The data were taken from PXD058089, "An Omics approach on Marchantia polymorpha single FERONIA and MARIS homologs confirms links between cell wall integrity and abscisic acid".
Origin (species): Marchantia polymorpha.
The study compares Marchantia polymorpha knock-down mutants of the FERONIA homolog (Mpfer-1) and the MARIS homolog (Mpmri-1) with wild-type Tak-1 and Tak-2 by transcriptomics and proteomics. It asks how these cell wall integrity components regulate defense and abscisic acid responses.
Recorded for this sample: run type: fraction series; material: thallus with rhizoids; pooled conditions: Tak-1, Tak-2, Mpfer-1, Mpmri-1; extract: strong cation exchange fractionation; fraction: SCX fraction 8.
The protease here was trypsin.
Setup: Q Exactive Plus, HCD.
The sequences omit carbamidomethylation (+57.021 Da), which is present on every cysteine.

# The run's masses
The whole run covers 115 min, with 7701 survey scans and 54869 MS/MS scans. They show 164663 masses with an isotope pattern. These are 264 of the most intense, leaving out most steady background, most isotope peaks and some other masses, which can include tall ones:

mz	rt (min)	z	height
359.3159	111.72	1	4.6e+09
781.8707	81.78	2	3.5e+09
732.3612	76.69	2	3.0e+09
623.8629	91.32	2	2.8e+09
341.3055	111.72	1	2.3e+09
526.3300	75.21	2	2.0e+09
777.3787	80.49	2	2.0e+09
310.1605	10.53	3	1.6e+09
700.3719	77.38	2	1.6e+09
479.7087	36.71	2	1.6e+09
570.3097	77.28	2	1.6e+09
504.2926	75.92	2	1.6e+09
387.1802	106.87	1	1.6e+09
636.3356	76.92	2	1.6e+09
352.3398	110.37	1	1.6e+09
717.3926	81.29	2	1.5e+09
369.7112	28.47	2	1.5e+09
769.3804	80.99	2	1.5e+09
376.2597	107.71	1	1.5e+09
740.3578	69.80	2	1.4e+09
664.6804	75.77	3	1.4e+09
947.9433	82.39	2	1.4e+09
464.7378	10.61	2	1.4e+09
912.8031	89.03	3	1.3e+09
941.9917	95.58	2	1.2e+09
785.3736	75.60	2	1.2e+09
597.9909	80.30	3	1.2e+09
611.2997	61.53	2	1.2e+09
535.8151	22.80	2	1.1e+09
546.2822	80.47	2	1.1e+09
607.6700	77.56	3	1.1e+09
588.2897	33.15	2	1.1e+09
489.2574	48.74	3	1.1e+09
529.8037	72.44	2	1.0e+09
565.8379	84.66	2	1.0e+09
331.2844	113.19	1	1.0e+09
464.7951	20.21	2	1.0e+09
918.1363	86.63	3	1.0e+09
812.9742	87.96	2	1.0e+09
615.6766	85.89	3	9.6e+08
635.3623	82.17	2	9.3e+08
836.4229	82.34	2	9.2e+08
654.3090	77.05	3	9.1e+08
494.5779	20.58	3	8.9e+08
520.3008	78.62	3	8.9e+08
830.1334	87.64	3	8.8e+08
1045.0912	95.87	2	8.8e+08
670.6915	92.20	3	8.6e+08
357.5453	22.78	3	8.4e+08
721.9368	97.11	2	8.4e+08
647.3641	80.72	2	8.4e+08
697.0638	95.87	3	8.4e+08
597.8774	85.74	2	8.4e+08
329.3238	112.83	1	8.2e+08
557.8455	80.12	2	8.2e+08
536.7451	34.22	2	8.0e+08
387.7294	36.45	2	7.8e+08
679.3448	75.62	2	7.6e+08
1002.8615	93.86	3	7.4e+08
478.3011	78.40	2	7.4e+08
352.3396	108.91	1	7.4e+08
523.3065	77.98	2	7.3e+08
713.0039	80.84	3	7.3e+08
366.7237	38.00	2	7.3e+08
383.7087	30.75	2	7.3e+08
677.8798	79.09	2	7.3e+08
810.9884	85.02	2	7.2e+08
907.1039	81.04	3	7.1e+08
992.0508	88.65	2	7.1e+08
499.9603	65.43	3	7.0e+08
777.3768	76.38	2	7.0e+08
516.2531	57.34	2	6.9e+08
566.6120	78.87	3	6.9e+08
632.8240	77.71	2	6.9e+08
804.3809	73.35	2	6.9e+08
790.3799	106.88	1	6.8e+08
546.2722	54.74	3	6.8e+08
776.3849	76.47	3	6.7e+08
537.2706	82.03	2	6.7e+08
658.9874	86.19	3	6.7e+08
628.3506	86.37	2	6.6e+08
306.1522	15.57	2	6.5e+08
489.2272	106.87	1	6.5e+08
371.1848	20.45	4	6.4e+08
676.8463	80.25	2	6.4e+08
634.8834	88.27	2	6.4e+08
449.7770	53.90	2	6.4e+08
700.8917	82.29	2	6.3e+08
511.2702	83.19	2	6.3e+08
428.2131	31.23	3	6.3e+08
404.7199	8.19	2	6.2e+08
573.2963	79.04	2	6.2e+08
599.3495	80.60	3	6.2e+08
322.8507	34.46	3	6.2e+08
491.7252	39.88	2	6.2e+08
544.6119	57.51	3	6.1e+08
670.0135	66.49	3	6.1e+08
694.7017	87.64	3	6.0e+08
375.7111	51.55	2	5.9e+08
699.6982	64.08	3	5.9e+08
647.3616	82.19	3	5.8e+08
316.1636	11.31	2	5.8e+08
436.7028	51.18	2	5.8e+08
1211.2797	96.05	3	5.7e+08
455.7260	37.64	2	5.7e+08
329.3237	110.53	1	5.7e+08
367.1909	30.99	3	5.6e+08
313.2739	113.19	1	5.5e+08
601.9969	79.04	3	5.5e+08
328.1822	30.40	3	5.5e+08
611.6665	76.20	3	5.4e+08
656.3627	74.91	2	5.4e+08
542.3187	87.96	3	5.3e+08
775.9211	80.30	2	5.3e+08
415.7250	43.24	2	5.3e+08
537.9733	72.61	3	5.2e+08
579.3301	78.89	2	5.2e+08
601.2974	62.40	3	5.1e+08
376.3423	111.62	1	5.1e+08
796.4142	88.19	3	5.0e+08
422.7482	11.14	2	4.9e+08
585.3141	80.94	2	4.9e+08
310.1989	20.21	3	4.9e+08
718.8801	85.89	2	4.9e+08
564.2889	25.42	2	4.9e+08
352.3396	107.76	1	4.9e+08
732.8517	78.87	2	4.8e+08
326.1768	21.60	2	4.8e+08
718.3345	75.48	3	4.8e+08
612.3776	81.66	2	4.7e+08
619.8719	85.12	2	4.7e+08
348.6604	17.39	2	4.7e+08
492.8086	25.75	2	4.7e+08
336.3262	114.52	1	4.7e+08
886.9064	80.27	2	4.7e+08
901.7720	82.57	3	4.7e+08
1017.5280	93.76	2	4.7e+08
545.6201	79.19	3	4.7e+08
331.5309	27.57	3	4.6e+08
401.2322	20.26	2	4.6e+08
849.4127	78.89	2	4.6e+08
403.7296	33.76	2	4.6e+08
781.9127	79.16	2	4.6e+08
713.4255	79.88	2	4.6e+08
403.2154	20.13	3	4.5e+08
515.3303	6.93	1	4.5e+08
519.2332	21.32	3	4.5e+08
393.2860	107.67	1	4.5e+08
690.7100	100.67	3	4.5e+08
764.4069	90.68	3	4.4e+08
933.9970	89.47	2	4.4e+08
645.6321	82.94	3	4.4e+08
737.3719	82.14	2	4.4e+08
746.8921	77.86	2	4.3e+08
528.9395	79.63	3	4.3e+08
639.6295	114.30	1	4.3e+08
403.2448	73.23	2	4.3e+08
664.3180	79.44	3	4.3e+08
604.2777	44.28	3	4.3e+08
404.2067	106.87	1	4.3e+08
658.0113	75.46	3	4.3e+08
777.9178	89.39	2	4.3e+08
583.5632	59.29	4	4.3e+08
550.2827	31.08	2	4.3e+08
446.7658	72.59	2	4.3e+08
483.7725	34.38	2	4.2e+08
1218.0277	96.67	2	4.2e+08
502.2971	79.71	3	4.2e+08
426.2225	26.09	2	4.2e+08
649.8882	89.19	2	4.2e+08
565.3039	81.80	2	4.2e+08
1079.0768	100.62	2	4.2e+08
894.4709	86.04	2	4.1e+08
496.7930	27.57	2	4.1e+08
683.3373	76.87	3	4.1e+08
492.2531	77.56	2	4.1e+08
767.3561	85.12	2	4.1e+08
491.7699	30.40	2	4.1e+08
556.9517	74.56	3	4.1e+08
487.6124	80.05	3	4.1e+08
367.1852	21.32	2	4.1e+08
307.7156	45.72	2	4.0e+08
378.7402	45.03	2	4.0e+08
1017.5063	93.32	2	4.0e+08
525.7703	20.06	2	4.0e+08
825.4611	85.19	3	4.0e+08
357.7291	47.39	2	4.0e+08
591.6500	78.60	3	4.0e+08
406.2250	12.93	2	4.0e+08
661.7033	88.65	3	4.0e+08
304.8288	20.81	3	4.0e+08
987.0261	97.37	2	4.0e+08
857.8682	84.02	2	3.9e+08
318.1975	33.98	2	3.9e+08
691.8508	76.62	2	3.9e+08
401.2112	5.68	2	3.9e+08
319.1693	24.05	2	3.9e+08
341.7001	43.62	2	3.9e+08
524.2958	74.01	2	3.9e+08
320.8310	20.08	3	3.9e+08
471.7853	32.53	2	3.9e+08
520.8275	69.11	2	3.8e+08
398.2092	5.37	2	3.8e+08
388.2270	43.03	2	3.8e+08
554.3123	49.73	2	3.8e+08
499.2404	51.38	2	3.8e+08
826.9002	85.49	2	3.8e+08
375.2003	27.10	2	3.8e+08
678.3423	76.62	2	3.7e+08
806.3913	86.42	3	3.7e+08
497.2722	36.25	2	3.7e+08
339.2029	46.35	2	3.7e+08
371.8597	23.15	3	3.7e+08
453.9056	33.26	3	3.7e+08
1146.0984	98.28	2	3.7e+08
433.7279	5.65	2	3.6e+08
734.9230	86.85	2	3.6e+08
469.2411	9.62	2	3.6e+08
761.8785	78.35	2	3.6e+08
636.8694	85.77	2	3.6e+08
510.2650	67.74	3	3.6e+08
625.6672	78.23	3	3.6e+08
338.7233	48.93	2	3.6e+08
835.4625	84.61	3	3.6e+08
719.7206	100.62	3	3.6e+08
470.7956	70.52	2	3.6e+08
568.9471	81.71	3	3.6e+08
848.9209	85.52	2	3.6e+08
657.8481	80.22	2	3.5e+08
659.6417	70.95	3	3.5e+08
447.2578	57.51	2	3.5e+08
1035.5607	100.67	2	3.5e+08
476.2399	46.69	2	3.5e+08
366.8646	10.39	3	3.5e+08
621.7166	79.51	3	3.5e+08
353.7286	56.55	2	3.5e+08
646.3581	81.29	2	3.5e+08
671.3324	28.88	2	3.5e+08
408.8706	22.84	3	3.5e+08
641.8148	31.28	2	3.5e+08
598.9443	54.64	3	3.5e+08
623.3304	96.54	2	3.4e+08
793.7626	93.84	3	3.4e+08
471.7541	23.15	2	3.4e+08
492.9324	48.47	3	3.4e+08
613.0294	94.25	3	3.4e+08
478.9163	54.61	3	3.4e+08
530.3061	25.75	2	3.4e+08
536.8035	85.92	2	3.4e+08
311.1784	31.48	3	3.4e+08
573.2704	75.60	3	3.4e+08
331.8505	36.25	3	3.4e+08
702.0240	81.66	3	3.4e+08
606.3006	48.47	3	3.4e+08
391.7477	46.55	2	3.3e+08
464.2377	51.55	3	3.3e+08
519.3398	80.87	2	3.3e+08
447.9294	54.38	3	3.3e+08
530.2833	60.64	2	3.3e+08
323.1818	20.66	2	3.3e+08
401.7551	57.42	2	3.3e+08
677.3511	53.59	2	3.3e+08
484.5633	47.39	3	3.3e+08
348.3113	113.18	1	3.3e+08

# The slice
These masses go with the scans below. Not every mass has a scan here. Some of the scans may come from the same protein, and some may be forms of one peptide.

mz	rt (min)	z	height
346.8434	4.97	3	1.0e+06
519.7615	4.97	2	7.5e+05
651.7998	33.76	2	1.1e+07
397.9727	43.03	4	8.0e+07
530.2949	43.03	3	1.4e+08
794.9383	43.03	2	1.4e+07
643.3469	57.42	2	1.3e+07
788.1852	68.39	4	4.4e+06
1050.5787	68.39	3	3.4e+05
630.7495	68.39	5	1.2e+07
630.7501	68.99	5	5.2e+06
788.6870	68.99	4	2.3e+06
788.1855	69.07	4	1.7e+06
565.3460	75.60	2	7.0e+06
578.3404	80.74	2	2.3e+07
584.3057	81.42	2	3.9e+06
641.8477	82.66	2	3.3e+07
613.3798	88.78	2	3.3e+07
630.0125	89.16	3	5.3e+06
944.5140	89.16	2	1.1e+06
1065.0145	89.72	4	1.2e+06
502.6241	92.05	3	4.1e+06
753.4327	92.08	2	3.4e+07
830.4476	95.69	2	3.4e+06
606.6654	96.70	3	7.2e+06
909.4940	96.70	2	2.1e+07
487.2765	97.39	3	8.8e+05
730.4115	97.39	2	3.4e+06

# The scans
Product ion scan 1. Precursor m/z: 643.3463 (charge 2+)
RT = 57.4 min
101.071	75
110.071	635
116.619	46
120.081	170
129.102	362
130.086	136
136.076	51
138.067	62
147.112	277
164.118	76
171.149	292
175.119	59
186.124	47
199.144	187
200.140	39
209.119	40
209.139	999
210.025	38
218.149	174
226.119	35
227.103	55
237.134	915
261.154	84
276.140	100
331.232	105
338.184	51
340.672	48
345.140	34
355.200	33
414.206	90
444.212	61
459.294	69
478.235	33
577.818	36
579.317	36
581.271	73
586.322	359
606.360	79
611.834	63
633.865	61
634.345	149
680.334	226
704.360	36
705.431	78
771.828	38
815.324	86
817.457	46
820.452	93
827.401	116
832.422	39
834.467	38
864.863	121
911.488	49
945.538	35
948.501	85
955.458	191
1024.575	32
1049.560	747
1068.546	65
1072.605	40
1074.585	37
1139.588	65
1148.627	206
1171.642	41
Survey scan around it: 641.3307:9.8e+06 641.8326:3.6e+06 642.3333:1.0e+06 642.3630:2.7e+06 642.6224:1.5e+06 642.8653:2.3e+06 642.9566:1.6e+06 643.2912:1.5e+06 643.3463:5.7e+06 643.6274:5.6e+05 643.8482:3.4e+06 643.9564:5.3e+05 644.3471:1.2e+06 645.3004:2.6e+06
Interpretation: HVTQDVFQLAK (high)
What each peak is: 101.07 immonium Q, 110.07 immonium H, 120.08 immonium F, 129.10 y1-H2O+, 130.09 y1-NH3+, 147.11 y1+, 200.14 y2-H2O+, 209.14 a2+, 218.15 y2+, 237.13 b2+, 331.23 y3+, 338.18 b3+, 340.67 b6++, 345.14 internal-TQD, 414.21 b7++, 459.29 y4+, 478.24 b8++, 581.27 b5+, 606.36 y5+, 634.35 prec-H2O++, 680.33 b6+, 705.43 y6+, 820.45 y7+, 827.40 b7+, 948.50 y8+, 955.46 b8+, 1049.56 y9+, 1068.55 b9+, 1139.59 b10+, 1148.63 y10+

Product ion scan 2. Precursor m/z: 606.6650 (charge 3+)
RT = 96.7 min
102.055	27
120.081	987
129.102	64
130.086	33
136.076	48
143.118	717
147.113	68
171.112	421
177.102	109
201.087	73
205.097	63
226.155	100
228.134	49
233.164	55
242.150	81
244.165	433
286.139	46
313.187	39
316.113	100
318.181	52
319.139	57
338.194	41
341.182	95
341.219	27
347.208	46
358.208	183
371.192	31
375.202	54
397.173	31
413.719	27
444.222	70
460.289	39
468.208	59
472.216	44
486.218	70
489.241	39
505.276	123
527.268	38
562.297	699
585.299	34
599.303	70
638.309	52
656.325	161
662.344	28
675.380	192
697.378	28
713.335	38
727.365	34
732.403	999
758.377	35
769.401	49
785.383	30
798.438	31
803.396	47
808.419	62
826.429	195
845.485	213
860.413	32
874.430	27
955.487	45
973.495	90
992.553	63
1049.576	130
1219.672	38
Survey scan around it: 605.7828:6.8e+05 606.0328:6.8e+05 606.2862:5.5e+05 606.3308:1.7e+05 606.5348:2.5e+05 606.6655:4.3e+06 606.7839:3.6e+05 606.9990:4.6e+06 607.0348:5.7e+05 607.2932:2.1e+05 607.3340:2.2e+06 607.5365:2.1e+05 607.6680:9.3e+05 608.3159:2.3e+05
Interpretation: AVAEDLGLGFLGIGFNPK (high)
What each peak is: 102.06 immonium E, 120.08 immonium F, 129.10 y1-H2O+, 130.09 y1-NH3+, 143.12 a2+, 147.11 y1+, 171.11 b2+, 177.10 internal-GF-CO, 201.09 internal-AE, 205.10 internal-GF, 226.16 y2-H2O+, 228.13 internal-GLG, 242.15 b3+, 244.17 y2+, 286.14 internal-DLG, 316.11 internal-AED, 318.18 internal-LGF, 319.14 internal-GFN, 338.19 y6++, 341.18 y3-NH3+, 341.22 internal-LGLG, 358.21 y3+, 371.19 b4+, 375.20 internal-GLGF, 468.21 b5-H2O+, 486.22 b5+, 505.28 y4+, 562.30 y5+, 599.30 b6+, 638.31 b7-H2O+, 656.33 b7+, 675.38 y6+, 732.40 y7+, 769.40 b8+, 798.44 a9+, 808.42 b9-H2O+, 826.43 b9+, 845.49 y8+, 955.49 b10-H2O+, 973.50 b10+, 992.55 y9+, 1049.58 y10+, 1219.67 y12+

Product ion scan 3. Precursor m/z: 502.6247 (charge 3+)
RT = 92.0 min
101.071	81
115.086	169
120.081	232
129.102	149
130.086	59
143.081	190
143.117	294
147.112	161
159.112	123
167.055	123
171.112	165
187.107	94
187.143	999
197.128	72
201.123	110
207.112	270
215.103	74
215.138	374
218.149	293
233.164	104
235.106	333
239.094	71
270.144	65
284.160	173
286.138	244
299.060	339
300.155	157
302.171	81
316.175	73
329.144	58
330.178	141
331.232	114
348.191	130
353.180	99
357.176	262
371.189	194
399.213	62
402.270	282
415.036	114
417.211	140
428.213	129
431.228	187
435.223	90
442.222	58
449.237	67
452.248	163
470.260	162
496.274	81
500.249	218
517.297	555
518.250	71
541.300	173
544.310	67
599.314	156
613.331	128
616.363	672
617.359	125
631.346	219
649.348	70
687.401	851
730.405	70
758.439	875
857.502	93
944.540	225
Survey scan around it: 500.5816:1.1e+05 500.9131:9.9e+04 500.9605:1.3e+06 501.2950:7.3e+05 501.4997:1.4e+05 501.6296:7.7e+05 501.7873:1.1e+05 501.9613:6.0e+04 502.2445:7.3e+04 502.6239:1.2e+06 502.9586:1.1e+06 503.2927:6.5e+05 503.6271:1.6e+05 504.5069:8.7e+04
Interpretation: TLSFISVAAVDALAK (high)
What each peak is: 115.09 internal-AA-CO, 120.08 immonium F, 129.10 y1-H2O+, 130.09 y1-NH3+, 143.08 internal-AA, 143.12 internal-VA-CO, 147.11 y1+, 159.11 internal-SV-CO, 171.11 internal-VA, 187.11 internal-SV, 187.14 a2+, 197.13 b2-H2O+, 201.12 y2-NH3+, 207.11 internal-SF-CO, 215.10 internal-VD, 215.14 b2+, 218.15 y2+, 235.11 internal-SF, 284.16 b3-H2O+, 286.14 internal-AVD, 300.16 internal-DAL, 302.17 b3+, 330.18 internal-LSF-H2O, 331.23 y3+, 348.19 internal-LSF, 357.18 internal-AAVD, 371.19 internal-DALA, 402.27 y4+, 431.23 b4-H2O+, 435.22 internal-SFIS, 449.24 b4+, 517.30 y5+, 544.31 b5-H2O+, 616.36 y6+, 631.35 b6-H2O+, 649.35 b6+, 687.40 y7+, 730.41 b7-H2O+, 758.44 y8+, 857.50 y9+, 944.54 y10+

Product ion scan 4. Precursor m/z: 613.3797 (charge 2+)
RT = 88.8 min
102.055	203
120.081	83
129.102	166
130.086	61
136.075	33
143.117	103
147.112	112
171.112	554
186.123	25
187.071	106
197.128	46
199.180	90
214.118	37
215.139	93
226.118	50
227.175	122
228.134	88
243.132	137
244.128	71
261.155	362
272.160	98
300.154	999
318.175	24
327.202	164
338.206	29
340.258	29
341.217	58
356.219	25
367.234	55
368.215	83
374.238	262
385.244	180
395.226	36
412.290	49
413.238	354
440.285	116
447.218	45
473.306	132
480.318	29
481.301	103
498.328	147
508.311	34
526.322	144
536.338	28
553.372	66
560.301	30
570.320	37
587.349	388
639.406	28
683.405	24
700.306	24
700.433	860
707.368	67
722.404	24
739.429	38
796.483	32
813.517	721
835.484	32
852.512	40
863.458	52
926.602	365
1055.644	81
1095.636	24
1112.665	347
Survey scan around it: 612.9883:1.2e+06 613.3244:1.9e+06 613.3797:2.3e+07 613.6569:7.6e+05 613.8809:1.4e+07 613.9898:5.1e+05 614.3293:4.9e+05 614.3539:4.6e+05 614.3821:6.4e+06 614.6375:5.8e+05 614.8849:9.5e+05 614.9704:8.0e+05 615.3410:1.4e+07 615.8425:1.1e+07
Interpretation: LGELLLNVLNK (high)
What each peak is: 102.06 immonium E, 129.10 y1-H2O+, 130.09 y1-NH3+, 143.12 a2+, 147.11 y1+, 171.11 b2+, 186.12 internal-NV-CO, 187.07 internal-GE, 199.18 internal-LL-CO, 214.12 internal-NV, 215.14 internal-EL-CO, 227.18 internal-LL, 228.13 internal-LN, 243.13 internal-EL, 244.13 y2-NH3+, 261.16 y2+, 272.16 a3+, 300.15 b3+, 327.20 internal-LNV, 338.21 internal-ELL-H2O, 340.26 internal-LLL, 341.22 internal-LLN, 356.22 internal-ELL, 374.24 y3+, 385.24 a4+, 395.23 b4-H2O+, 413.24 b4+, 440.29 internal-LLNV, 473.31 y4+, 498.33 a5+, 508.31 b5-H2O+, 526.32 b5+, 570.32 y5-NH3+, 587.35 y5+, 639.41 b6+, 683.41 y6-NH3+, 700.43 y6+, 796.48 y7-NH3+, 813.52 y7+, 835.48 b8-NH3+, 852.51 b8+, 926.60 y8+, 1055.64 y9+, 1095.64 y10-NH3+, 1112.67 y10+
Probably mixed in: YALQELNAAGVFLEGNK, 3+, precursor 612.99. Ions: 318.18 y3+, 447.22 y4+, 560.30 y5+, 707.37 y6+, 863.46 y8+

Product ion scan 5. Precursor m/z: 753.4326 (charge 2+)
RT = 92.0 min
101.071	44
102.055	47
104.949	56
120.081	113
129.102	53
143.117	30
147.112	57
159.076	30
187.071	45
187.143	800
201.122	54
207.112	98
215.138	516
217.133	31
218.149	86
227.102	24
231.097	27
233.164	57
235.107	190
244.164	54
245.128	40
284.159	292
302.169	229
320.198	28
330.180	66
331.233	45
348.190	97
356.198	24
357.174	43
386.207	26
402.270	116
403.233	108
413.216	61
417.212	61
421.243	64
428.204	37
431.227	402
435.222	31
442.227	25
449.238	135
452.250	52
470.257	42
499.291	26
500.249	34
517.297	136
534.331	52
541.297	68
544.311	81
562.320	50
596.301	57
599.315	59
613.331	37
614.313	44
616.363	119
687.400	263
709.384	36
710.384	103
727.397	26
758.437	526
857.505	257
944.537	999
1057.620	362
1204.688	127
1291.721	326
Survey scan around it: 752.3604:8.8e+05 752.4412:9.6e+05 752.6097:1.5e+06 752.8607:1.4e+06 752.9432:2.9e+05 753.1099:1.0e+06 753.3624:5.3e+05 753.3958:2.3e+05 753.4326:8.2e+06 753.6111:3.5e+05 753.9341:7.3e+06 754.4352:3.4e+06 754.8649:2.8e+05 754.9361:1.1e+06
Same neutral mass as scan 3, in a different charge state and at about the same time. Shared peaks include scan 3's y3+, y4+, y5+, y6+, y7+, y8+, y9+ and y10+.
Interpretation: TLSFISVAAVDALAK (high)
What each peak is: 120.08 immonium F, 129.10 y1-H2O+, 147.11 y1+, 159.08 internal-DA-CO, 187.07 internal-DA, 187.14 a2+, 201.12 y2-NH3+, 207.11 internal-SF-CO, 215.14 b2+, 218.15 y2+, 235.11 internal-SF, 284.16 b3-H2O+, 302.17 b3+, 330.18 internal-LSF-H2O, 331.23 y3+, 348.19 internal-LSF, 357.17 internal-AAVD, 402.27 y4+, 421.24 a4+, 431.23 b4-H2O+, 435.22 internal-SFIS, 449.24 b4+, 499.29 y5-H2O+, 517.30 y5+, 544.31 b5-H2O+, 562.32 b5+, 616.36 y6+, 687.40 y7+, 758.44 y8+, 857.51 y9+, 944.54 y10+, 1057.62 y11+, 1204.69 y12+, 1291.72 y13+

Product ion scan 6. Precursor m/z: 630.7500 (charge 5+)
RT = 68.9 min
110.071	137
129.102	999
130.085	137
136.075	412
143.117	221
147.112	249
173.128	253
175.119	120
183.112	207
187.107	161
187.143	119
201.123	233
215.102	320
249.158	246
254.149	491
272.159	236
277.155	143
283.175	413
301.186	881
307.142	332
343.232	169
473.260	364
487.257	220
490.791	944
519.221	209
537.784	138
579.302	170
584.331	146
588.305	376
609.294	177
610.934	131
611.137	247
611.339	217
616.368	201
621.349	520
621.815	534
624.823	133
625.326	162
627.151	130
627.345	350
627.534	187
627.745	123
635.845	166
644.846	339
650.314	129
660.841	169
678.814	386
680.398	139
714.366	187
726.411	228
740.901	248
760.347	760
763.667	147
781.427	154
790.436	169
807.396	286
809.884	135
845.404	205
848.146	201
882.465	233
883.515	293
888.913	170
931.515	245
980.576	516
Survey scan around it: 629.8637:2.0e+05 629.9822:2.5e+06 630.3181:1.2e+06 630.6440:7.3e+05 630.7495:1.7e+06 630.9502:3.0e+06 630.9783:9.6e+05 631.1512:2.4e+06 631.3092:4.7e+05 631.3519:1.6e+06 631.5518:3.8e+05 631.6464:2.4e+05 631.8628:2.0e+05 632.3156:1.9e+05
Interpretation: VDEHKPPGITTLPGKVDEQKPPGITTLPGK (fairly high)
What each peak is: 110.07 immonium H, 129.10 y1-H2O+, 130.09 y1-NH3+, 147.11 y1+, 187.11 a2+, 215.10 b2+, 249.16 y5-H2O++, 254.15 internal-GIT-H2O, 272.16 internal-GIT, 283.18 y3-H2O+, 301.19 y3+, 487.26 b9++, 490.79 y10++, 537.78 b10++, 579.30 b11-H2O++, 588.31 b11++, 609.29 b5+, 610.93 y29^5, 611.14 y29^5 13C, 611.34 y29^5 13C2, 616.37 y6+, 621.35 y18+++, 627.15 prec-H2O^5, 627.35 prec-NH3^5, 635.85 b12-H2O++, 644.85 b12++, 726.41 y21+++, 740.90 y14++, 781.43 y15-H2O++, 790.44 y15++, 883.52 y9+, 931.52 y18++, 980.58 y10+

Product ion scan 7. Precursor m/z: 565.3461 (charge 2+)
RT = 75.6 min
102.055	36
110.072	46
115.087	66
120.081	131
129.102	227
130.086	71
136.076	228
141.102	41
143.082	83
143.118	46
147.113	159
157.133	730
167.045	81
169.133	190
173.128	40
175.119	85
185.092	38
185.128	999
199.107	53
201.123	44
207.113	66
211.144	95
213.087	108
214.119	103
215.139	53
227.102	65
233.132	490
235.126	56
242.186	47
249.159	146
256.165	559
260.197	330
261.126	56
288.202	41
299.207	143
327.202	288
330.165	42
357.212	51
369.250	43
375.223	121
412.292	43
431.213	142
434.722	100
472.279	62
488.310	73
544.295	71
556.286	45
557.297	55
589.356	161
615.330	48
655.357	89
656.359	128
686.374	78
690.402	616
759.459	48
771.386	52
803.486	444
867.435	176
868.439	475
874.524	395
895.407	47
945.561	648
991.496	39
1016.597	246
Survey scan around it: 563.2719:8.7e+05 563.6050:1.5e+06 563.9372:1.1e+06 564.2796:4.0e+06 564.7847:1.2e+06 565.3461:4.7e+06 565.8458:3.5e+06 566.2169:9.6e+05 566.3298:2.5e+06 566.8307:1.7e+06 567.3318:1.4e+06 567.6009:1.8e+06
Interpretation: LAAAITTLDIK (high)
What each peak is: 115.09 internal-AA-CO, 129.10 y1-H2O+, 130.09 y1-NH3+, 143.08 internal-AA, 147.11 y1+, 157.13 a2+, 185.13 b2+, 214.12 internal-AAA, 215.14 internal-IT, 242.19 y2-H2O+, 256.17 b3+, 260.20 y2+, 299.21 a4+, 327.20 b4+, 330.17 internal-TLD, 357.21 y3-H2O+, 375.22 y3+, 431.21 internal-TTLD, 488.31 y4+, 589.36 y5+, 690.40 y6+, 803.49 y7+, 874.52 y8+, 945.56 y9+, 1016.60 y10+

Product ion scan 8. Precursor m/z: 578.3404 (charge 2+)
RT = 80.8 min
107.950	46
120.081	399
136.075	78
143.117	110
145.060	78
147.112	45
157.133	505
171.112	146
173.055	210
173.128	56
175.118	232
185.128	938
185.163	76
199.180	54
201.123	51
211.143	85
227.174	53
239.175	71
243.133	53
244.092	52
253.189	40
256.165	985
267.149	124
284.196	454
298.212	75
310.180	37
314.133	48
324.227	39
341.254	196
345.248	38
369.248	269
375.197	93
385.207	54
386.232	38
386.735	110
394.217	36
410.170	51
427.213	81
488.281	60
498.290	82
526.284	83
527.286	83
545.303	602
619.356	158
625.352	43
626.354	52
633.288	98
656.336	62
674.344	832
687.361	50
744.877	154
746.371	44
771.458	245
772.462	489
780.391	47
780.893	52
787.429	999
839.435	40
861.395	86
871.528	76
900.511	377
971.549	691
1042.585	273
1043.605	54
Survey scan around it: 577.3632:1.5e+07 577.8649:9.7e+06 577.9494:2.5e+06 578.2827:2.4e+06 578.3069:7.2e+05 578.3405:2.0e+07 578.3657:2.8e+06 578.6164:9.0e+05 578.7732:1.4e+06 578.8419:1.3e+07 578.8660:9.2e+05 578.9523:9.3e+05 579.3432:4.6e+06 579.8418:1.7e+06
Interpretation: IAALLEGLAER (high)
What each peak is: 143.12 internal-GL-CO, 157.13 a2+, 171.11 internal-GL, 175.12 y1+, 185.13 b2+, 199.18 internal-LL-CO, 227.17 internal-LL, 243.13 internal-LE, 256.17 b3+, 298.21 internal-ALL, 341.25 a4+, 369.25 b4+, 375.20 y3+, 394.22 y7++, 488.28 y4+, 545.30 y5+, 656.34 y6-H2O+, 674.34 y6+, 787.43 y7+, 900.51 y8+, 971.55 y9+, 1042.59 y10+

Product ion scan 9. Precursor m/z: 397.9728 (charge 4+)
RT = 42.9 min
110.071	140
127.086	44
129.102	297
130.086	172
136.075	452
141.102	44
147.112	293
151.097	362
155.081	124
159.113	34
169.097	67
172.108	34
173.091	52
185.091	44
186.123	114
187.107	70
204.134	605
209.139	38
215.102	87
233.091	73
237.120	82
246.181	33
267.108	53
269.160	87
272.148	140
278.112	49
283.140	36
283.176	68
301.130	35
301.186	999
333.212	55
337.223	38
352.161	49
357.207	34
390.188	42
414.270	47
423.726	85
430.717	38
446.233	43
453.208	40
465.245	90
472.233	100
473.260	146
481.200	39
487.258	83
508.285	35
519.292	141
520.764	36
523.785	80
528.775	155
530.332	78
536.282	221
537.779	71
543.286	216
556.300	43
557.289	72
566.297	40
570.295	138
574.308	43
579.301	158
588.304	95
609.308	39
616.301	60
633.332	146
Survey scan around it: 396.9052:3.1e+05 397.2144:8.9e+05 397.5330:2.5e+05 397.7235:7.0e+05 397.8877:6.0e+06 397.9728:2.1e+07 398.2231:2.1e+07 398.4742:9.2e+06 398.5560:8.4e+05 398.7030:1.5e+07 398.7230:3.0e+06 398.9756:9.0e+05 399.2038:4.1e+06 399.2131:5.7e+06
Relative to scan 6, this peptide measures about 1560.85 Da lighter. Shared peaks include scan 6's b2+, b9++, b10++, b11++, y1+ and y3+.
Interpretation: VDEHKPPGITTLPGK (high)
What each peak is: 110.07 immonium H, 127.09 internal-PG-CO, 129.10 y1-H2O+, 130.09 y1-NH3+, 147.11 y1+, 151.10 y3++, 155.08 internal-PG, 186.12 y2-H2O+, 187.11 a2+, 204.13 y2+, 215.10 b2+, 267.11 internal-EH, 283.18 y3-H2O+, 301.19 y3+, 414.27 y4+, 430.72 b8++, 453.21 a4+, 481.20 b4+, 487.26 b9++, 528.78 b10-H2O++, 537.78 b10++, 579.30 b11-H2O++, 588.30 b11++
Probably mixed in: HVDIAIPANNK, 3+, precursor 397.89. Ions: 352.16 b3+, 446.23 y4+, 465.25 b4+, 536.28 b5+, 543.29 y5+

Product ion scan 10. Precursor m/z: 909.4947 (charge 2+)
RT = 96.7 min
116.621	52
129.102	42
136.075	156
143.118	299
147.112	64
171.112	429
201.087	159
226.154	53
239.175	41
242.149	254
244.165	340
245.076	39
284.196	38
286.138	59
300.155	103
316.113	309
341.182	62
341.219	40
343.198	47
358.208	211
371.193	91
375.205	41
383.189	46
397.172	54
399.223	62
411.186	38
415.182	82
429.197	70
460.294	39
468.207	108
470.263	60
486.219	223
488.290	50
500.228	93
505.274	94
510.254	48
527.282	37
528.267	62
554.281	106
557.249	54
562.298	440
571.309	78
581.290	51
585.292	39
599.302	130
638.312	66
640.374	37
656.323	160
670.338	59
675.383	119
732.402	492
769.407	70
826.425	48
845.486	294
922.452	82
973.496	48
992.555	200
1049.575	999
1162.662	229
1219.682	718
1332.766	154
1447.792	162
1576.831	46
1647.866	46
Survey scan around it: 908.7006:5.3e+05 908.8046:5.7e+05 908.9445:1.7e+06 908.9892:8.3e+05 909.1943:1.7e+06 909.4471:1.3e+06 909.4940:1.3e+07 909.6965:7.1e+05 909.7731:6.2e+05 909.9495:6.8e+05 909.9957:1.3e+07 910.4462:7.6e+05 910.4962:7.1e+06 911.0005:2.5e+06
Same neutral mass as scan 2, at another charge and at about the same time. The peaks in common include that scan's y4+, y5+, y6+, y7+, y8+, y9+, y10+ and y12+.
Interpretation: AVAEDLGLGFLGIGFNPK (high)
What each peak is: 129.10 y1-H2O+, 143.12 a2+, 147.11 y1+, 171.11 b2+, 201.09 internal-AE, 226.15 y2-H2O+, 242.15 b3+, 244.17 y2+, 245.08 internal-ED, 284.20 internal-LGL, 286.14 internal-DLG, 300.16 internal-VAE, 316.11 internal-AED, 341.18 y3-NH3+, 341.22 internal-LGLG, 343.20 a4+, 358.21 y3+, 371.19 b4+, 375.21 internal-GLGF, 399.22 internal-DLGL, 415.18 internal-VAED, 429.20 internal-AEDL, 468.21 b5-H2O+, 486.22 b5+, 505.27 y4+, 562.30 y5+, 571.31 a6+, 581.29 b6-H2O+, 599.30 b6+, 638.31 b7-H2O+, 656.32 b7+, 675.38 y6+, 732.40 y7+, 769.41 b8+, 826.43 b9+, 845.49 y8+, 973.50 b10+, 992.56 y9+, 1049.58 y10+, 1162.66 y11+, 1219.68 y12+, 1332.77 y13+, 1447.79 y14+, 1576.83 y15+, 1647.87 y16+

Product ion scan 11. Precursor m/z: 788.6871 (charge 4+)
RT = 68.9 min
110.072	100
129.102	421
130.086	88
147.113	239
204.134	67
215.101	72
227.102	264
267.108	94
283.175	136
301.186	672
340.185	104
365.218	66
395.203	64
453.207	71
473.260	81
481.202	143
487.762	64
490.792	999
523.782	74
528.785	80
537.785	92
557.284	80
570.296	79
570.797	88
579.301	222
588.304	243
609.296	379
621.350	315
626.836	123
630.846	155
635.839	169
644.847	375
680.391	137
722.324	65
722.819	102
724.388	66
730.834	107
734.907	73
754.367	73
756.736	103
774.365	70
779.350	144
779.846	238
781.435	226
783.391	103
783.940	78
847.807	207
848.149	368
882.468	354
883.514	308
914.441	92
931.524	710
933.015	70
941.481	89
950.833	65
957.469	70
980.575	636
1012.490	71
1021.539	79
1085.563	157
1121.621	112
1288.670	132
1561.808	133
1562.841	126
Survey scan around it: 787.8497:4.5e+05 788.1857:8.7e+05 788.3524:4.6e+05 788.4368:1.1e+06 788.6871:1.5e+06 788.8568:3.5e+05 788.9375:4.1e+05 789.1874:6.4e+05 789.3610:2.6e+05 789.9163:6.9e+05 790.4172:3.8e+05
Interpretation: VDEHKPPGITTLPGKVDEQKPPGITTLPGK selected as M+2 (fairly high)
What each peak is: 110.07 immonium H, 129.10 y1-H2O+, 130.09 y1-NH3+, 147.11 y1+, 204.13 y2+, 215.10 b2+, 267.11 internal-EH, 283.18 y3-H2O+, 301.19 y3+, 365.22 internal-PPGI, 395.20 internal-EHK, 453.21 a4+, 481.20 b4+, 490.79 y10++, 537.79 b10++, 579.30 b11-H2O++, 588.30 b11++, 609.30 b5+, 621.35 y18+++, 635.84 b12-H2O++, 644.85 b12++, 781.44 y15-H2O++, 847.81 y25+++, 883.51 y9+, 931.52 y18++, 980.58 y10+, 1021.54 b19++, 1085.56 b20++, 1288.67 b12+, 1562.84 y15-NH3+

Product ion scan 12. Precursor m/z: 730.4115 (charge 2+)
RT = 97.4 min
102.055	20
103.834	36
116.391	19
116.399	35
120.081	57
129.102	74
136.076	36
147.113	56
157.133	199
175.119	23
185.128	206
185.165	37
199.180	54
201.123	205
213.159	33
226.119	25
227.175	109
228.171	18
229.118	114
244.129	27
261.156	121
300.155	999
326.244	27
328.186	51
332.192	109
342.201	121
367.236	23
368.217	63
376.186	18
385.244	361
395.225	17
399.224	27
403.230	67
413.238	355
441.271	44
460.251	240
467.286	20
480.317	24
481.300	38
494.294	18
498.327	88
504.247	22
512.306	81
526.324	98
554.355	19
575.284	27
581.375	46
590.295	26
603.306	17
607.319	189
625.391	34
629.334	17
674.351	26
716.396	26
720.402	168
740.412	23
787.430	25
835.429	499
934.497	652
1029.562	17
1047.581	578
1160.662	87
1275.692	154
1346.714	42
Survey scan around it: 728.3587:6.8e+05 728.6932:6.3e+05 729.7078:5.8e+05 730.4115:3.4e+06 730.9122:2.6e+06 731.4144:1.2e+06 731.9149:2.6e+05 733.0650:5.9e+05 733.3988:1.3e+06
Interpretation: LADILVDLFGAANK (high)
What each peak is: 120.08 immonium F, 129.10 y1-H2O+, 147.11 y1+, 157.13 a2+, 185.13 b2+, 185.17 internal-LV-CO, 199.18 internal-IL-CO, 201.12 internal-DI-CO, 213.16 internal-LV, 227.18 internal-IL, 229.12 internal-DI, 244.13 y2-NH3+, 261.16 y2+, 300.16 b3+, 326.24 internal-ILV, 328.19 internal-LVD, 332.19 y3+, 342.20 internal-DIL, 376.19 internal-DLF, 385.24 a4+, 395.23 b4-H2O+, 403.23 y4+, 413.24 b4+, 441.27 internal-DILV, 460.25 y5+, 498.33 a5+, 526.32 b5+, 590.30 y6-NH3+, 607.32 y6+, 625.39 b6+, 720.40 y7+, 740.41 b7+, 835.43 y8+, 934.50 y9+, 1029.56 y10-H2O+, 1047.58 y10+, 1160.66 y11+, 1275.69 y12+

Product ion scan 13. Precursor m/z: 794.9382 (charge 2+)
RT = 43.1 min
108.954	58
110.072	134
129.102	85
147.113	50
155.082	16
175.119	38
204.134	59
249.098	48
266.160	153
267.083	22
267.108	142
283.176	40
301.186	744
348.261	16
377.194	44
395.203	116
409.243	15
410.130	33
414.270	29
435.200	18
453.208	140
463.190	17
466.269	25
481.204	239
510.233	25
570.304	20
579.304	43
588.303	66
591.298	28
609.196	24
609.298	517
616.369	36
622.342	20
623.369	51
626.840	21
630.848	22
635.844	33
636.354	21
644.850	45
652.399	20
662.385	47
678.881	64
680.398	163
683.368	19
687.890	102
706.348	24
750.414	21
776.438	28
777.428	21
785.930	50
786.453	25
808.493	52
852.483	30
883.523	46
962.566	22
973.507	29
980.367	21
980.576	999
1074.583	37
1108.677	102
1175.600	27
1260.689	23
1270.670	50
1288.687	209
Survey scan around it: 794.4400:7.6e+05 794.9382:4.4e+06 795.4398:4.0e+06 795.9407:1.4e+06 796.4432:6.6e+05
The same neutral mass as scan 9, in a different charge state and at about the same time. Recurring here: scan 9's b4+, b11++, y1+, y2+, y3+ and y4+.
Interpretation: VDEHKPPGITTLPGK (high)
What each peak is: 110.07 immonium H, 129.10 y1-H2O+, 147.11 y1+, 155.08 internal-PG, 204.13 y2+, 249.10 internal-EH-H2O, 266.16 internal-HK, 267.11 internal-EH, 283.18 y3-H2O+, 301.19 y3+, 377.19 internal-EHK-H2O, 395.20 internal-EHK, 414.27 y4+, 453.21 a4+, 463.19 b4-H2O+, 466.27 internal-PPGIT, 481.20 b4+, 510.23 internal-DEHK, 579.30 b11-H2O++, 588.30 b11++, 609.30 b5+, 616.37 y6+, 623.37 y12++, 635.84 b12-H2O++, 644.85 b12++, 678.88 y13-H2O++, 687.89 y13++, 706.35 b6+, 785.93 prec-H2O++, 883.52 y9+, 962.57 y10-H2O+, 973.51 b9+, 980.58 y10+, 1108.68 y11+, 1175.60 b11+, 1260.69 a12+, 1270.67 b12-H2O+, 1288.69 b12+

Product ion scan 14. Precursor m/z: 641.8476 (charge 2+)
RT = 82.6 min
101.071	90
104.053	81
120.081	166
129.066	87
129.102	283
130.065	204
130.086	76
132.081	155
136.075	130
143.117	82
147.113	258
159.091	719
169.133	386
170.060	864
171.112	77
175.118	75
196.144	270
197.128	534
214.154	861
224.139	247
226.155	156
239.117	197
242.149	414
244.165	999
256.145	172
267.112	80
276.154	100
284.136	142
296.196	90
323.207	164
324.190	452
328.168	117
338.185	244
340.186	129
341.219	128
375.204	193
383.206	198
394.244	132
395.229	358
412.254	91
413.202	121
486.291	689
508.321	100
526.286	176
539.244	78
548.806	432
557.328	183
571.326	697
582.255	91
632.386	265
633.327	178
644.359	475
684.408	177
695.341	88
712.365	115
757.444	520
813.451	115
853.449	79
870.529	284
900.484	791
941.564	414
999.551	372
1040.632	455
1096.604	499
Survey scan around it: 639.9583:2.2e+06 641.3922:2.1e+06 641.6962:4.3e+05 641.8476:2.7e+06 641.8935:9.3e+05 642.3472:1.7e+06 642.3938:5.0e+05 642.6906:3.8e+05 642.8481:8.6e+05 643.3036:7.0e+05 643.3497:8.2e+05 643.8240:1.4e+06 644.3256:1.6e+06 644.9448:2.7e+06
Interpretation: WPVSEIPVMPK (high)
What each peak is: 104.05 immonium M, 129.10 y1-H2O+, 130.09 y1-NH3+, 147.11 y1+, 159.09 immonium W, 226.16 y2-H2O+, 244.17 y2+, 256.15 a2+, 284.14 b2+, 328.17 internal-PVM, 340.19 internal-EIP, 375.20 y3+, 383.21 b3+, 413.20 internal-PVSE, 526.29 internal-PVSEI, 548.81 y10++, 571.33 y5+, 633.33 prec-NH3++, 684.41 y6+, 712.37 b6+, 813.45 y7+, 900.48 y8+, 999.55 y9+, 1096.60 y10+

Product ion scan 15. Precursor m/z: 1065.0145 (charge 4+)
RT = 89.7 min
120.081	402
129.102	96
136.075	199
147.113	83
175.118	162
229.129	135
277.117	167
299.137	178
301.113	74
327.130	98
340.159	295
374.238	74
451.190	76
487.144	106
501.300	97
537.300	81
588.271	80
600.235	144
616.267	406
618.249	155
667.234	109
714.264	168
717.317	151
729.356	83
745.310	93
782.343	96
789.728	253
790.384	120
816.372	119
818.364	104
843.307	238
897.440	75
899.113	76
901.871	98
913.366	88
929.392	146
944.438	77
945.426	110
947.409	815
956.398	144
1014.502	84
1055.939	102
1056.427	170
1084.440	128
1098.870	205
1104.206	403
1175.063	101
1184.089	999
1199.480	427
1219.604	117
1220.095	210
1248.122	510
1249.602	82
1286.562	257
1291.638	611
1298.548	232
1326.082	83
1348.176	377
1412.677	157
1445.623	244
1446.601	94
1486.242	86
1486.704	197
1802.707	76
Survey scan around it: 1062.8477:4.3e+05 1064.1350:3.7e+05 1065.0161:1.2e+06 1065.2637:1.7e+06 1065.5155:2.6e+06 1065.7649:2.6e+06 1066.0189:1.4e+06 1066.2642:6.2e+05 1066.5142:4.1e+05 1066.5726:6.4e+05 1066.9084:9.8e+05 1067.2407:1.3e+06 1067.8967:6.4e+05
Interpretation: MN[Deamidated]GQSVSLEPGGQFELSGAPLETLHQTCAEVNSHLYQVK (medium)
What each peak is: 120.08 immonium F, 129.10 y1-H2O+, 136.08 immonium Y, 147.11 y1+, 277.12 internal-FE, 301.11 internal-N[Deamidated]GQ, 340.16 internal-PGGQ, 374.24 y3+, 537.30 y4+, 600.24 b6-H2O+, 616.27 internal-PGGQFE, 618.25 b6+, 789.73 y20+++, 818.36 b8+, 899.11 y24+++, 929.39 b9-H2O+, 947.41 b9+, 1014.50 y17++, 1084.44 b11-NH3+, 1104.21 y30+++, 1184.09 y20++, 1219.60 y21++, 1220.10 y21++ 13C, 1248.12 y22++, 1286.56 b13+, 1291.64 y23++, 1348.18 y24++, 1412.68 y25++, 1486.24 y26++

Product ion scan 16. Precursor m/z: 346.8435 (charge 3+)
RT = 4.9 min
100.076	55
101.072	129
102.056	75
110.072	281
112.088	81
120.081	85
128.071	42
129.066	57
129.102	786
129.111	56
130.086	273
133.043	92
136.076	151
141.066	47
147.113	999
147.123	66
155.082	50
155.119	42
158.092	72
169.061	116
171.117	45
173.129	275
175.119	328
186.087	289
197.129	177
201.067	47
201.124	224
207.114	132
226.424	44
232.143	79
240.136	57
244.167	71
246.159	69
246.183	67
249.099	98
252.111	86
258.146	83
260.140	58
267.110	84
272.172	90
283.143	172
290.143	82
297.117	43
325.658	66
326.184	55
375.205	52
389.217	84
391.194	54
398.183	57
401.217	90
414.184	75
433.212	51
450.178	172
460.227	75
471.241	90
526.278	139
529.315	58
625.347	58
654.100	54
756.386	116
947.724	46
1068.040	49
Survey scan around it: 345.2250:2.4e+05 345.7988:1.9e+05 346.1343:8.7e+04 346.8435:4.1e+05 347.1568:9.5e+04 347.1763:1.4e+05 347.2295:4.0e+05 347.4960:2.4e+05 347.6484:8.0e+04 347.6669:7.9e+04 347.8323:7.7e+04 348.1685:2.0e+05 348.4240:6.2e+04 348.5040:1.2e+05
Interpretation: PGQMVHNQK (high)
What each peak is: 101.07 immonium Q, 110.07 immonium H, 129.10 y1-H2O+, 130.09 y1-NH3+, 147.11 y1+, 155.08 b2+, 258.15 y2-NH3+, 283.14 b3+, 325.66 b6++, 389.22 y3+, 414.18 b4+, 471.24 y8++, 526.28 y4+, 625.35 y5+, 756.39 y6+

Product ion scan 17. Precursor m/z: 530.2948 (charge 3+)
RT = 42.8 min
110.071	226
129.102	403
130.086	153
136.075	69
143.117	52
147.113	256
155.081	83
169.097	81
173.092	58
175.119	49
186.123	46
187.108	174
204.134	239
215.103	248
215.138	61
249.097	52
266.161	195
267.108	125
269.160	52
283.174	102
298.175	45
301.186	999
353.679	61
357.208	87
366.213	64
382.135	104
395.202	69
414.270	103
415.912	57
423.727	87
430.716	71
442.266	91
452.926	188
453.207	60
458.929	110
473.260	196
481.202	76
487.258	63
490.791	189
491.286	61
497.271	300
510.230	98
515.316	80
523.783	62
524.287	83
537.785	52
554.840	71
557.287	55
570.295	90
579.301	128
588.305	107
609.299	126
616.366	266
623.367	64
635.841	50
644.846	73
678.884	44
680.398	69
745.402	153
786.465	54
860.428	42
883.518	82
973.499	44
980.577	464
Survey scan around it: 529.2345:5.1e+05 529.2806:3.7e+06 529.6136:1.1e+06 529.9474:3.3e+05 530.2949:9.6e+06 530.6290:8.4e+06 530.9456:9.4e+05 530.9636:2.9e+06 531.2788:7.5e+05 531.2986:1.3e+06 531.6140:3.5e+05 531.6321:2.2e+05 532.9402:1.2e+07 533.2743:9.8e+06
Same neutral mass as scan 9, in a different charge state and at about the same time. Recurring here: that scan's b8++, b9++, b10++, b11++, y1+, y2+, y3+ and y4+.
Interpretation: VDEHKPPGITTLPGK (high)
What each peak is: 110.07 immonium H, 129.10 y1-H2O+, 130.09 y1-NH3+, 147.11 y1+, 155.08 internal-PG, 186.12 y2-H2O+, 187.11 a2+, 204.13 y2+, 215.10 b2+, 215.14 internal-IT, 249.10 internal-EH-H2O, 266.16 internal-HK, 267.11 internal-EH, 283.17 y3-H2O+, 301.19 y3+, 353.68 b6++, 382.14 internal-DEH, 395.20 internal-EHK, 414.27 y4+, 415.91 y12+++, 430.72 b8++, 442.27 y9++, 453.21 a4+, 458.93 y13+++, 481.20 b4+, 487.26 b9++, 490.79 y10++, 497.27 y14+++, 510.23 internal-DEHK, 515.32 y5+, 524.29 prec-H2O+++, 537.79 b10++, 554.84 y11++, 579.30 b11-H2O++, 588.31 b11++, 609.30 b5+, 616.37 y6+, 623.37 y12++, 635.84 b12-H2O++, 644.85 b12++, 678.88 y13-H2O++, 745.40 y14++, 786.47 y8+, 860.43 b8+, 883.52 y9+, 973.50 b9+, 980.58 y10+

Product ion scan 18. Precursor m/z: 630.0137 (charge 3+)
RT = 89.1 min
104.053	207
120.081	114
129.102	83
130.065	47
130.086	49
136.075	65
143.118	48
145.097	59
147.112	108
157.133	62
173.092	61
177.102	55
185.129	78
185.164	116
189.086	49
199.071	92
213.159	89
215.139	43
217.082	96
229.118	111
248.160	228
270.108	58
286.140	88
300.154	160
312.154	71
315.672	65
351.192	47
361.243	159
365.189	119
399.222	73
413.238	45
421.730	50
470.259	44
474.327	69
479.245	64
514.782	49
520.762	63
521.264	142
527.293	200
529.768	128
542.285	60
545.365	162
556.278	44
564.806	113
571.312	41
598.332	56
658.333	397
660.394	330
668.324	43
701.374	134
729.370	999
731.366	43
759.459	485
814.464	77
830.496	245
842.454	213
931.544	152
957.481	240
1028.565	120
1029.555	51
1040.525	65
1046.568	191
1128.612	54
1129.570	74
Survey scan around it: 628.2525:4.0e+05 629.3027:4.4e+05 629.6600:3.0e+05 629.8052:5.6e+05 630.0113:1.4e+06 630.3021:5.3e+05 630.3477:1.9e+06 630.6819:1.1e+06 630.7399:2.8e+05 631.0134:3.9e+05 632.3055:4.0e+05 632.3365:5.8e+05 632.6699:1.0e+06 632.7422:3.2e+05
Interpretation: IRDAAMALDTAVDALITK (high)
What each peak is: 104.05 immonium M, 129.10 y1-H2O+, 130.09 y1-NH3+, 145.10 internal-TA-CO, 147.11 y1+, 157.13 internal-AL-CO, 173.09 internal-TA, 185.13 internal-AL, 189.09 internal-DT-CO, 199.07 internal-DT-H2O, 215.14 internal-IT, 217.08 internal-DT, 229.12 internal-LD, 248.16 y2+, 286.14 internal-AVD, 300.15 internal-ALD, 361.24 y3+, 365.19 b7++, 399.22 internal-VDAL, 413.24 internal-DALI, 421.73 b8++, 474.33 y4+, 479.25 b9++, 514.78 y10-H2O++, 520.76 b10-H2O++, 527.29 b5+, 529.77 b10++, 545.37 y5+, 556.28 b11-H2O++, 658.33 b6+, 660.39 y6+, 701.37 a7+, 729.37 b7+, 759.46 y7+, 814.46 a8+, 830.50 y8+, 842.45 b8+, 931.54 y9+, 957.48 b9+, 1028.57 y10-H2O+, 1040.53 b10-H2O+, 1046.57 y10+, 1129.57 b11+

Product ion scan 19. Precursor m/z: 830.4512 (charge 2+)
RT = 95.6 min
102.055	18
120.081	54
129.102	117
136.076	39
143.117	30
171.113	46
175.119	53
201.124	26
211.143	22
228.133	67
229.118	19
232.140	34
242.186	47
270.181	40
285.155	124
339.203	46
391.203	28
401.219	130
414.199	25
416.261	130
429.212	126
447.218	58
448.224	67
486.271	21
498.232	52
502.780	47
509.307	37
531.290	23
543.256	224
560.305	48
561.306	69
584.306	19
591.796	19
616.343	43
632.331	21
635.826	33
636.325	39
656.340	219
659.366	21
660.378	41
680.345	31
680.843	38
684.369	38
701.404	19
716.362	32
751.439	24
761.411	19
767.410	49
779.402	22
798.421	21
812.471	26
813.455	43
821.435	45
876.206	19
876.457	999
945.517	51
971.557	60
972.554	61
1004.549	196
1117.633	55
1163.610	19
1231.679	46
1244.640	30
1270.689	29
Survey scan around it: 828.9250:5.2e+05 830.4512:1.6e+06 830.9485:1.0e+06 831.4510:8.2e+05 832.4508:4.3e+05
Interpretation: [Gln->pyro-Glu]-QFGLNLKPFTDALGR (fairly high)
What each peak is: 120.08 immonium F, 143.12 internal-GL-CO, 171.11 internal-GL, 175.12 y1+, 228.13 internal-LN, 232.14 y2+, 242.19 internal-LK, 285.16 internal-GLN, 401.22 a4+, 416.26 y4+, 429.21 b4+, 502.78 y9++, 531.29 y5+, 543.26 b5+, 616.34 y11++, 632.33 y6+, 656.34 b6+, 767.41 b7-NH3+, 779.40 y7+, 821.44 prec-H2O++, 876.46 y8+, 1004.55 y9+, 1117.63 y10+, 1231.68 y11+, 1244.64 b11+

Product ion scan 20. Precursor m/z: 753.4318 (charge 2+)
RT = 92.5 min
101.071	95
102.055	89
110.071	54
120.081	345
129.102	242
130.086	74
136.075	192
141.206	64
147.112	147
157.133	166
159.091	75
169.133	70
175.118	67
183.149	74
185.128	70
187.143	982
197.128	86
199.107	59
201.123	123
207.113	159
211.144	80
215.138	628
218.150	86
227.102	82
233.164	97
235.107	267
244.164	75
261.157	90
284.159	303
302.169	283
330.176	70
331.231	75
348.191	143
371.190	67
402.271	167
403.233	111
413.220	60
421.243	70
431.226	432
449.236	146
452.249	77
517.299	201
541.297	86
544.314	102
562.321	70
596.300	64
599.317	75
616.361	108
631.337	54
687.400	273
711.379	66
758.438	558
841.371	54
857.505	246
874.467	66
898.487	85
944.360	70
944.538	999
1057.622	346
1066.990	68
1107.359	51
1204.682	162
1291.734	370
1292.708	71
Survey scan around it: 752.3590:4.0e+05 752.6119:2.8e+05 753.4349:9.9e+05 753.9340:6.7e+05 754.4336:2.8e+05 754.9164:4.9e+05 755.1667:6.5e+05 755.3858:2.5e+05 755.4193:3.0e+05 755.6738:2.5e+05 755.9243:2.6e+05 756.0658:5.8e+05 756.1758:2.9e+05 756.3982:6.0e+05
Same precursor as scan 5. Recurring here: scan 5's y6+, y7+, y8+, y9+, y10+, y11+, y12+ and y13+.
Interpretation: TLSFISVAAVDALAK (high)
What each peak is: 120.08 immonium F, 129.10 y1-H2O+, 130.09 y1-NH3+, 147.11 y1+, 157.13 internal-AL-CO, 185.13 internal-AL, 187.14 a2+, 197.13 b2-H2O+, 201.12 y2-NH3+, 207.11 internal-SF-CO, 215.14 b2+, 218.15 y2+, 233.16 internal-FI-CO, 235.11 internal-SF, 261.16 internal-FI, 284.16 b3-H2O+, 302.17 b3+, 331.23 y3+, 348.19 internal-LSF, 371.19 internal-DALA, 402.27 y4+, 421.24 a4+, 431.23 b4-H2O+, 449.24 b4+, 517.30 y5+, 544.31 b5-H2O+, 562.32 b5+, 616.36 y6+, 631.34 b6-H2O+, 687.40 y7+, 758.44 y8+, 857.51 y9+, 944.54 y10+, 1057.62 y11+, 1204.68 y12+, 1291.73 y13+

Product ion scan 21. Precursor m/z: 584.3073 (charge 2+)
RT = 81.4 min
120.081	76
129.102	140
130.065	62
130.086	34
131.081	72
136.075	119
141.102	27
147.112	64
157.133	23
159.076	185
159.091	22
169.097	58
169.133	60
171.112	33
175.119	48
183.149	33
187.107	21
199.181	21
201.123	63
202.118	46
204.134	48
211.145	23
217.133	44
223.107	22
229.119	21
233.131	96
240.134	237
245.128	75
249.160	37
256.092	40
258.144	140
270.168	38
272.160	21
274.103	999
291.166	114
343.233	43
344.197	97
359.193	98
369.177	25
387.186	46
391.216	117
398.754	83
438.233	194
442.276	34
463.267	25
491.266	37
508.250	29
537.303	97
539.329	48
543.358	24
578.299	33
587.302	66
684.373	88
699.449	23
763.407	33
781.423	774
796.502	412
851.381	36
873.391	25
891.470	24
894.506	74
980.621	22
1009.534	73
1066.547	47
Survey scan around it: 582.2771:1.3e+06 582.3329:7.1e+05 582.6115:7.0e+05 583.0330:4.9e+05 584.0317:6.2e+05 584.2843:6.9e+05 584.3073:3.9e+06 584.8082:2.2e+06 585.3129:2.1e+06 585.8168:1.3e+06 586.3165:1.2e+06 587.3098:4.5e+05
Interpretation: TGDLPFVFSGK (high)
What each peak is: 120.08 immonium F, 129.10 y1-H2O+, 130.09 y1-NH3+, 131.08 a2+, 147.11 y1+, 159.08 b2+, 183.15 internal-LP-CO, 187.11 y2-NH3+, 201.12 internal-DL-CO, 204.13 y2+, 211.15 internal-LP, 217.13 internal-PF-CO, 229.12 internal-DL, 245.13 internal-PF, 256.09 b3-H2O+, 274.10 b3+, 291.17 y3+, 344.20 internal-PFV, 359.19 a4+, 369.18 b4-H2O+, 387.19 b4+, 391.22 y7++, 438.23 y4+, 491.27 internal-PFVF, 537.30 y5+, 578.30 internal-PFVFS, 684.37 y6+, 763.41 y7-H2O+, 781.42 y7+, 894.51 y8+, 1009.53 y9+, 1066.55 y10+

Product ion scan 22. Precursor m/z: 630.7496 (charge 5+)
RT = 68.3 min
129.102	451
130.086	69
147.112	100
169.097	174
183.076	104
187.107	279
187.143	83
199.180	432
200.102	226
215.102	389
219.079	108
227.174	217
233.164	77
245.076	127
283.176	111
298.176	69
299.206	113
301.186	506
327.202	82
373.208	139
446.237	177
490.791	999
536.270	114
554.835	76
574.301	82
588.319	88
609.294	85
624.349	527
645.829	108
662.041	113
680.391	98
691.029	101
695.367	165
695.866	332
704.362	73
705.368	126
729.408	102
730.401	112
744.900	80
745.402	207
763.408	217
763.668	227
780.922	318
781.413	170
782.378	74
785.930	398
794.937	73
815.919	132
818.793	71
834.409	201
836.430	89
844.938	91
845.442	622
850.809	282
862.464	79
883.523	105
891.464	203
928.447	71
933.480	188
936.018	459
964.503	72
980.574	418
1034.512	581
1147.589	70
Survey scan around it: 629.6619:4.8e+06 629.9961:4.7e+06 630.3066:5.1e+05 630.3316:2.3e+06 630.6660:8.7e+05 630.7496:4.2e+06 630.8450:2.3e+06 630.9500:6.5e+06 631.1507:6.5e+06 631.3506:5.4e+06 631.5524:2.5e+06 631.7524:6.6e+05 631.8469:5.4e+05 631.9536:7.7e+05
Relative to scan 17, the neutral mass is about 1560.85 Da heavier. The peaks in common include that scan's b2+, y1+, y3+, y9+, y10+, y10++, y11++ and y14++.
Interpretation: VDEQKPPGITTLPGKVDEHKPPGITTLPGK (fairly high)
What each peak is: 129.10 y1-H2O+, 130.09 y1-NH3+, 147.11 y1+, 187.11 a2+, 215.10 b2+, 245.08 internal-DE, 283.18 y3-H2O+, 301.19 y3+, 373.21 internal-GITT, 490.79 y10++, 554.84 y11++, 624.35 y18+++, 662.04 y19+++, 729.41 y21+++, 745.40 y14++, 785.93 y15-H2O++, 794.94 y15++, 850.81 y25+++, 883.52 y9+, 936.02 y18++, 964.50 b9+, 980.57 y10+

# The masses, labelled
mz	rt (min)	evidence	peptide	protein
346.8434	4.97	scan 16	PGQMVHNQK	Uncharacterized protein (A0AAF6B2I9)
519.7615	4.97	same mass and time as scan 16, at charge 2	PGQMVHNQK	Uncharacterized protein (A0AAF6B2I9)
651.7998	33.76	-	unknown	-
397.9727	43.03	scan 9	VDEHKPPGITTLPGK	Uncharacterized protein (A0AAF6B2I9)
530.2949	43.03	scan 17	VDEHKPPGITTLPGK	Uncharacterized protein (A0AAF6B2I9)
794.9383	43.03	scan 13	VDEHKPPGITTLPGK	Uncharacterized protein (A0AAF6B2I9)
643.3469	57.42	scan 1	HVTQDVFQLAK	glutamate--cysteine ligase (A0A176VUC1)
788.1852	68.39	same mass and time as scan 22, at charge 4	VDEQKPPGITTLPGKVDEHKPPGITTLPGK	Uncharacterized protein (A0AAF6B2I9)
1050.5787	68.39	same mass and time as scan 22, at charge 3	VDEQKPPGITTLPGKVDEHKPPGITTLPGK	Uncharacterized protein (A0AAF6B2I9)
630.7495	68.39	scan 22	VDEQKPPGITTLPGKVDEHKPPGITTLPGK	Uncharacterized protein (A0AAF6B2I9)
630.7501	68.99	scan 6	VDEHKPPGITTLPGKVDEQKPPGITTLPGK	Uncharacterized protein (A0AAF6B2I9)
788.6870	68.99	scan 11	VDEHKPPGITTLPGKVDEQKPPGITTLPGK selected as M+2	Uncharacterized protein (A0AAF6B2I9)
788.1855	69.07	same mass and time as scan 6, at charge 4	VDEHKPPGITTLPGKVDEQKPPGITTLPGK	Uncharacterized protein (A0AAF6B2I9)
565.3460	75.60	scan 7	LAAAITTLDIK	Uncharacterized protein (A0AAF6B2I9)
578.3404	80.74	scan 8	IAALLEGLAER	glutamate--cysteine ligase (A0A176VUC1)
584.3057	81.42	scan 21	TGDLPFVFSGK	glutamate--cysteine ligase (A0A176VUC1)
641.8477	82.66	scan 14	WPVSEIPVMPK	glutamate--cysteine ligase (A0A176VUC1)
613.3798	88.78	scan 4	LGELLLNVLNK	Uncharacterized protein (A0AAF6B2I9)
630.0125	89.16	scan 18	IRDAAMALDTAVDALITK	Uncharacterized protein (A0AAF6B2I9)
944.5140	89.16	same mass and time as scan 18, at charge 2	IRDAAMALDTAVDALITK	Uncharacterized protein (A0AAF6B2I9)
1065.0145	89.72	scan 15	MN[Deamidated]GQSVSLEPGGQFELSGAPLETLHQTCAEVNSHLYQVK (uncertain)	glutamate--cysteine ligase (A0A176VUC1), if the peptide is right
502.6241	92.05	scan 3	TLSFISVAAVDALAK	Uncharacterized protein (A0AAF6B2I9)
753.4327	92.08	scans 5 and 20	TLSFISVAAVDALAK	Uncharacterized protein (A0AAF6B2I9)
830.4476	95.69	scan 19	[Gln->pyro-Glu]-QFGLNLKPFTDALGR	Uncharacterized protein (A0AAF6B2I9)
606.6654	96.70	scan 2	AVAEDLGLGFLGIGFNPK	glutamate--cysteine ligase (A0A176VUC1)
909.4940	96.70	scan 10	AVAEDLGLGFLGIGFNPK	glutamate--cysteine ligase (A0A176VUC1)
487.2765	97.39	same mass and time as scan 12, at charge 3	LADILVDLFGAANK	Uncharacterized protein (A0AAF6B2I9)
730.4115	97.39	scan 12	LADILVDLFGAANK	Uncharacterized protein (A0AAF6B2I9)

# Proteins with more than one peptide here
- Scans 1, 2, 8, 10, 14 and 21: 5 peptides of glutamate--cysteine ligase (AXG93_285s1330, A0A176VUC1). These scans cover residues 143-153, 209-237, 323-333 and 471-481 of its 533 residues. Scan 15 may belong here too.
- Scans 3, 4, 5, 6, 7, 9, 11, 12, 13, 16, 17, 18, 19, 20 and 22: 10 peptides of Uncharacterized protein (Mp_3g19350, A0AAF6B2I9). These scans cover residues 1175-1219, 1252-1262, 1417-1442, 2843-2860, 2863-2877, 2904-2917 and 3110-3118 of its 3118 residues.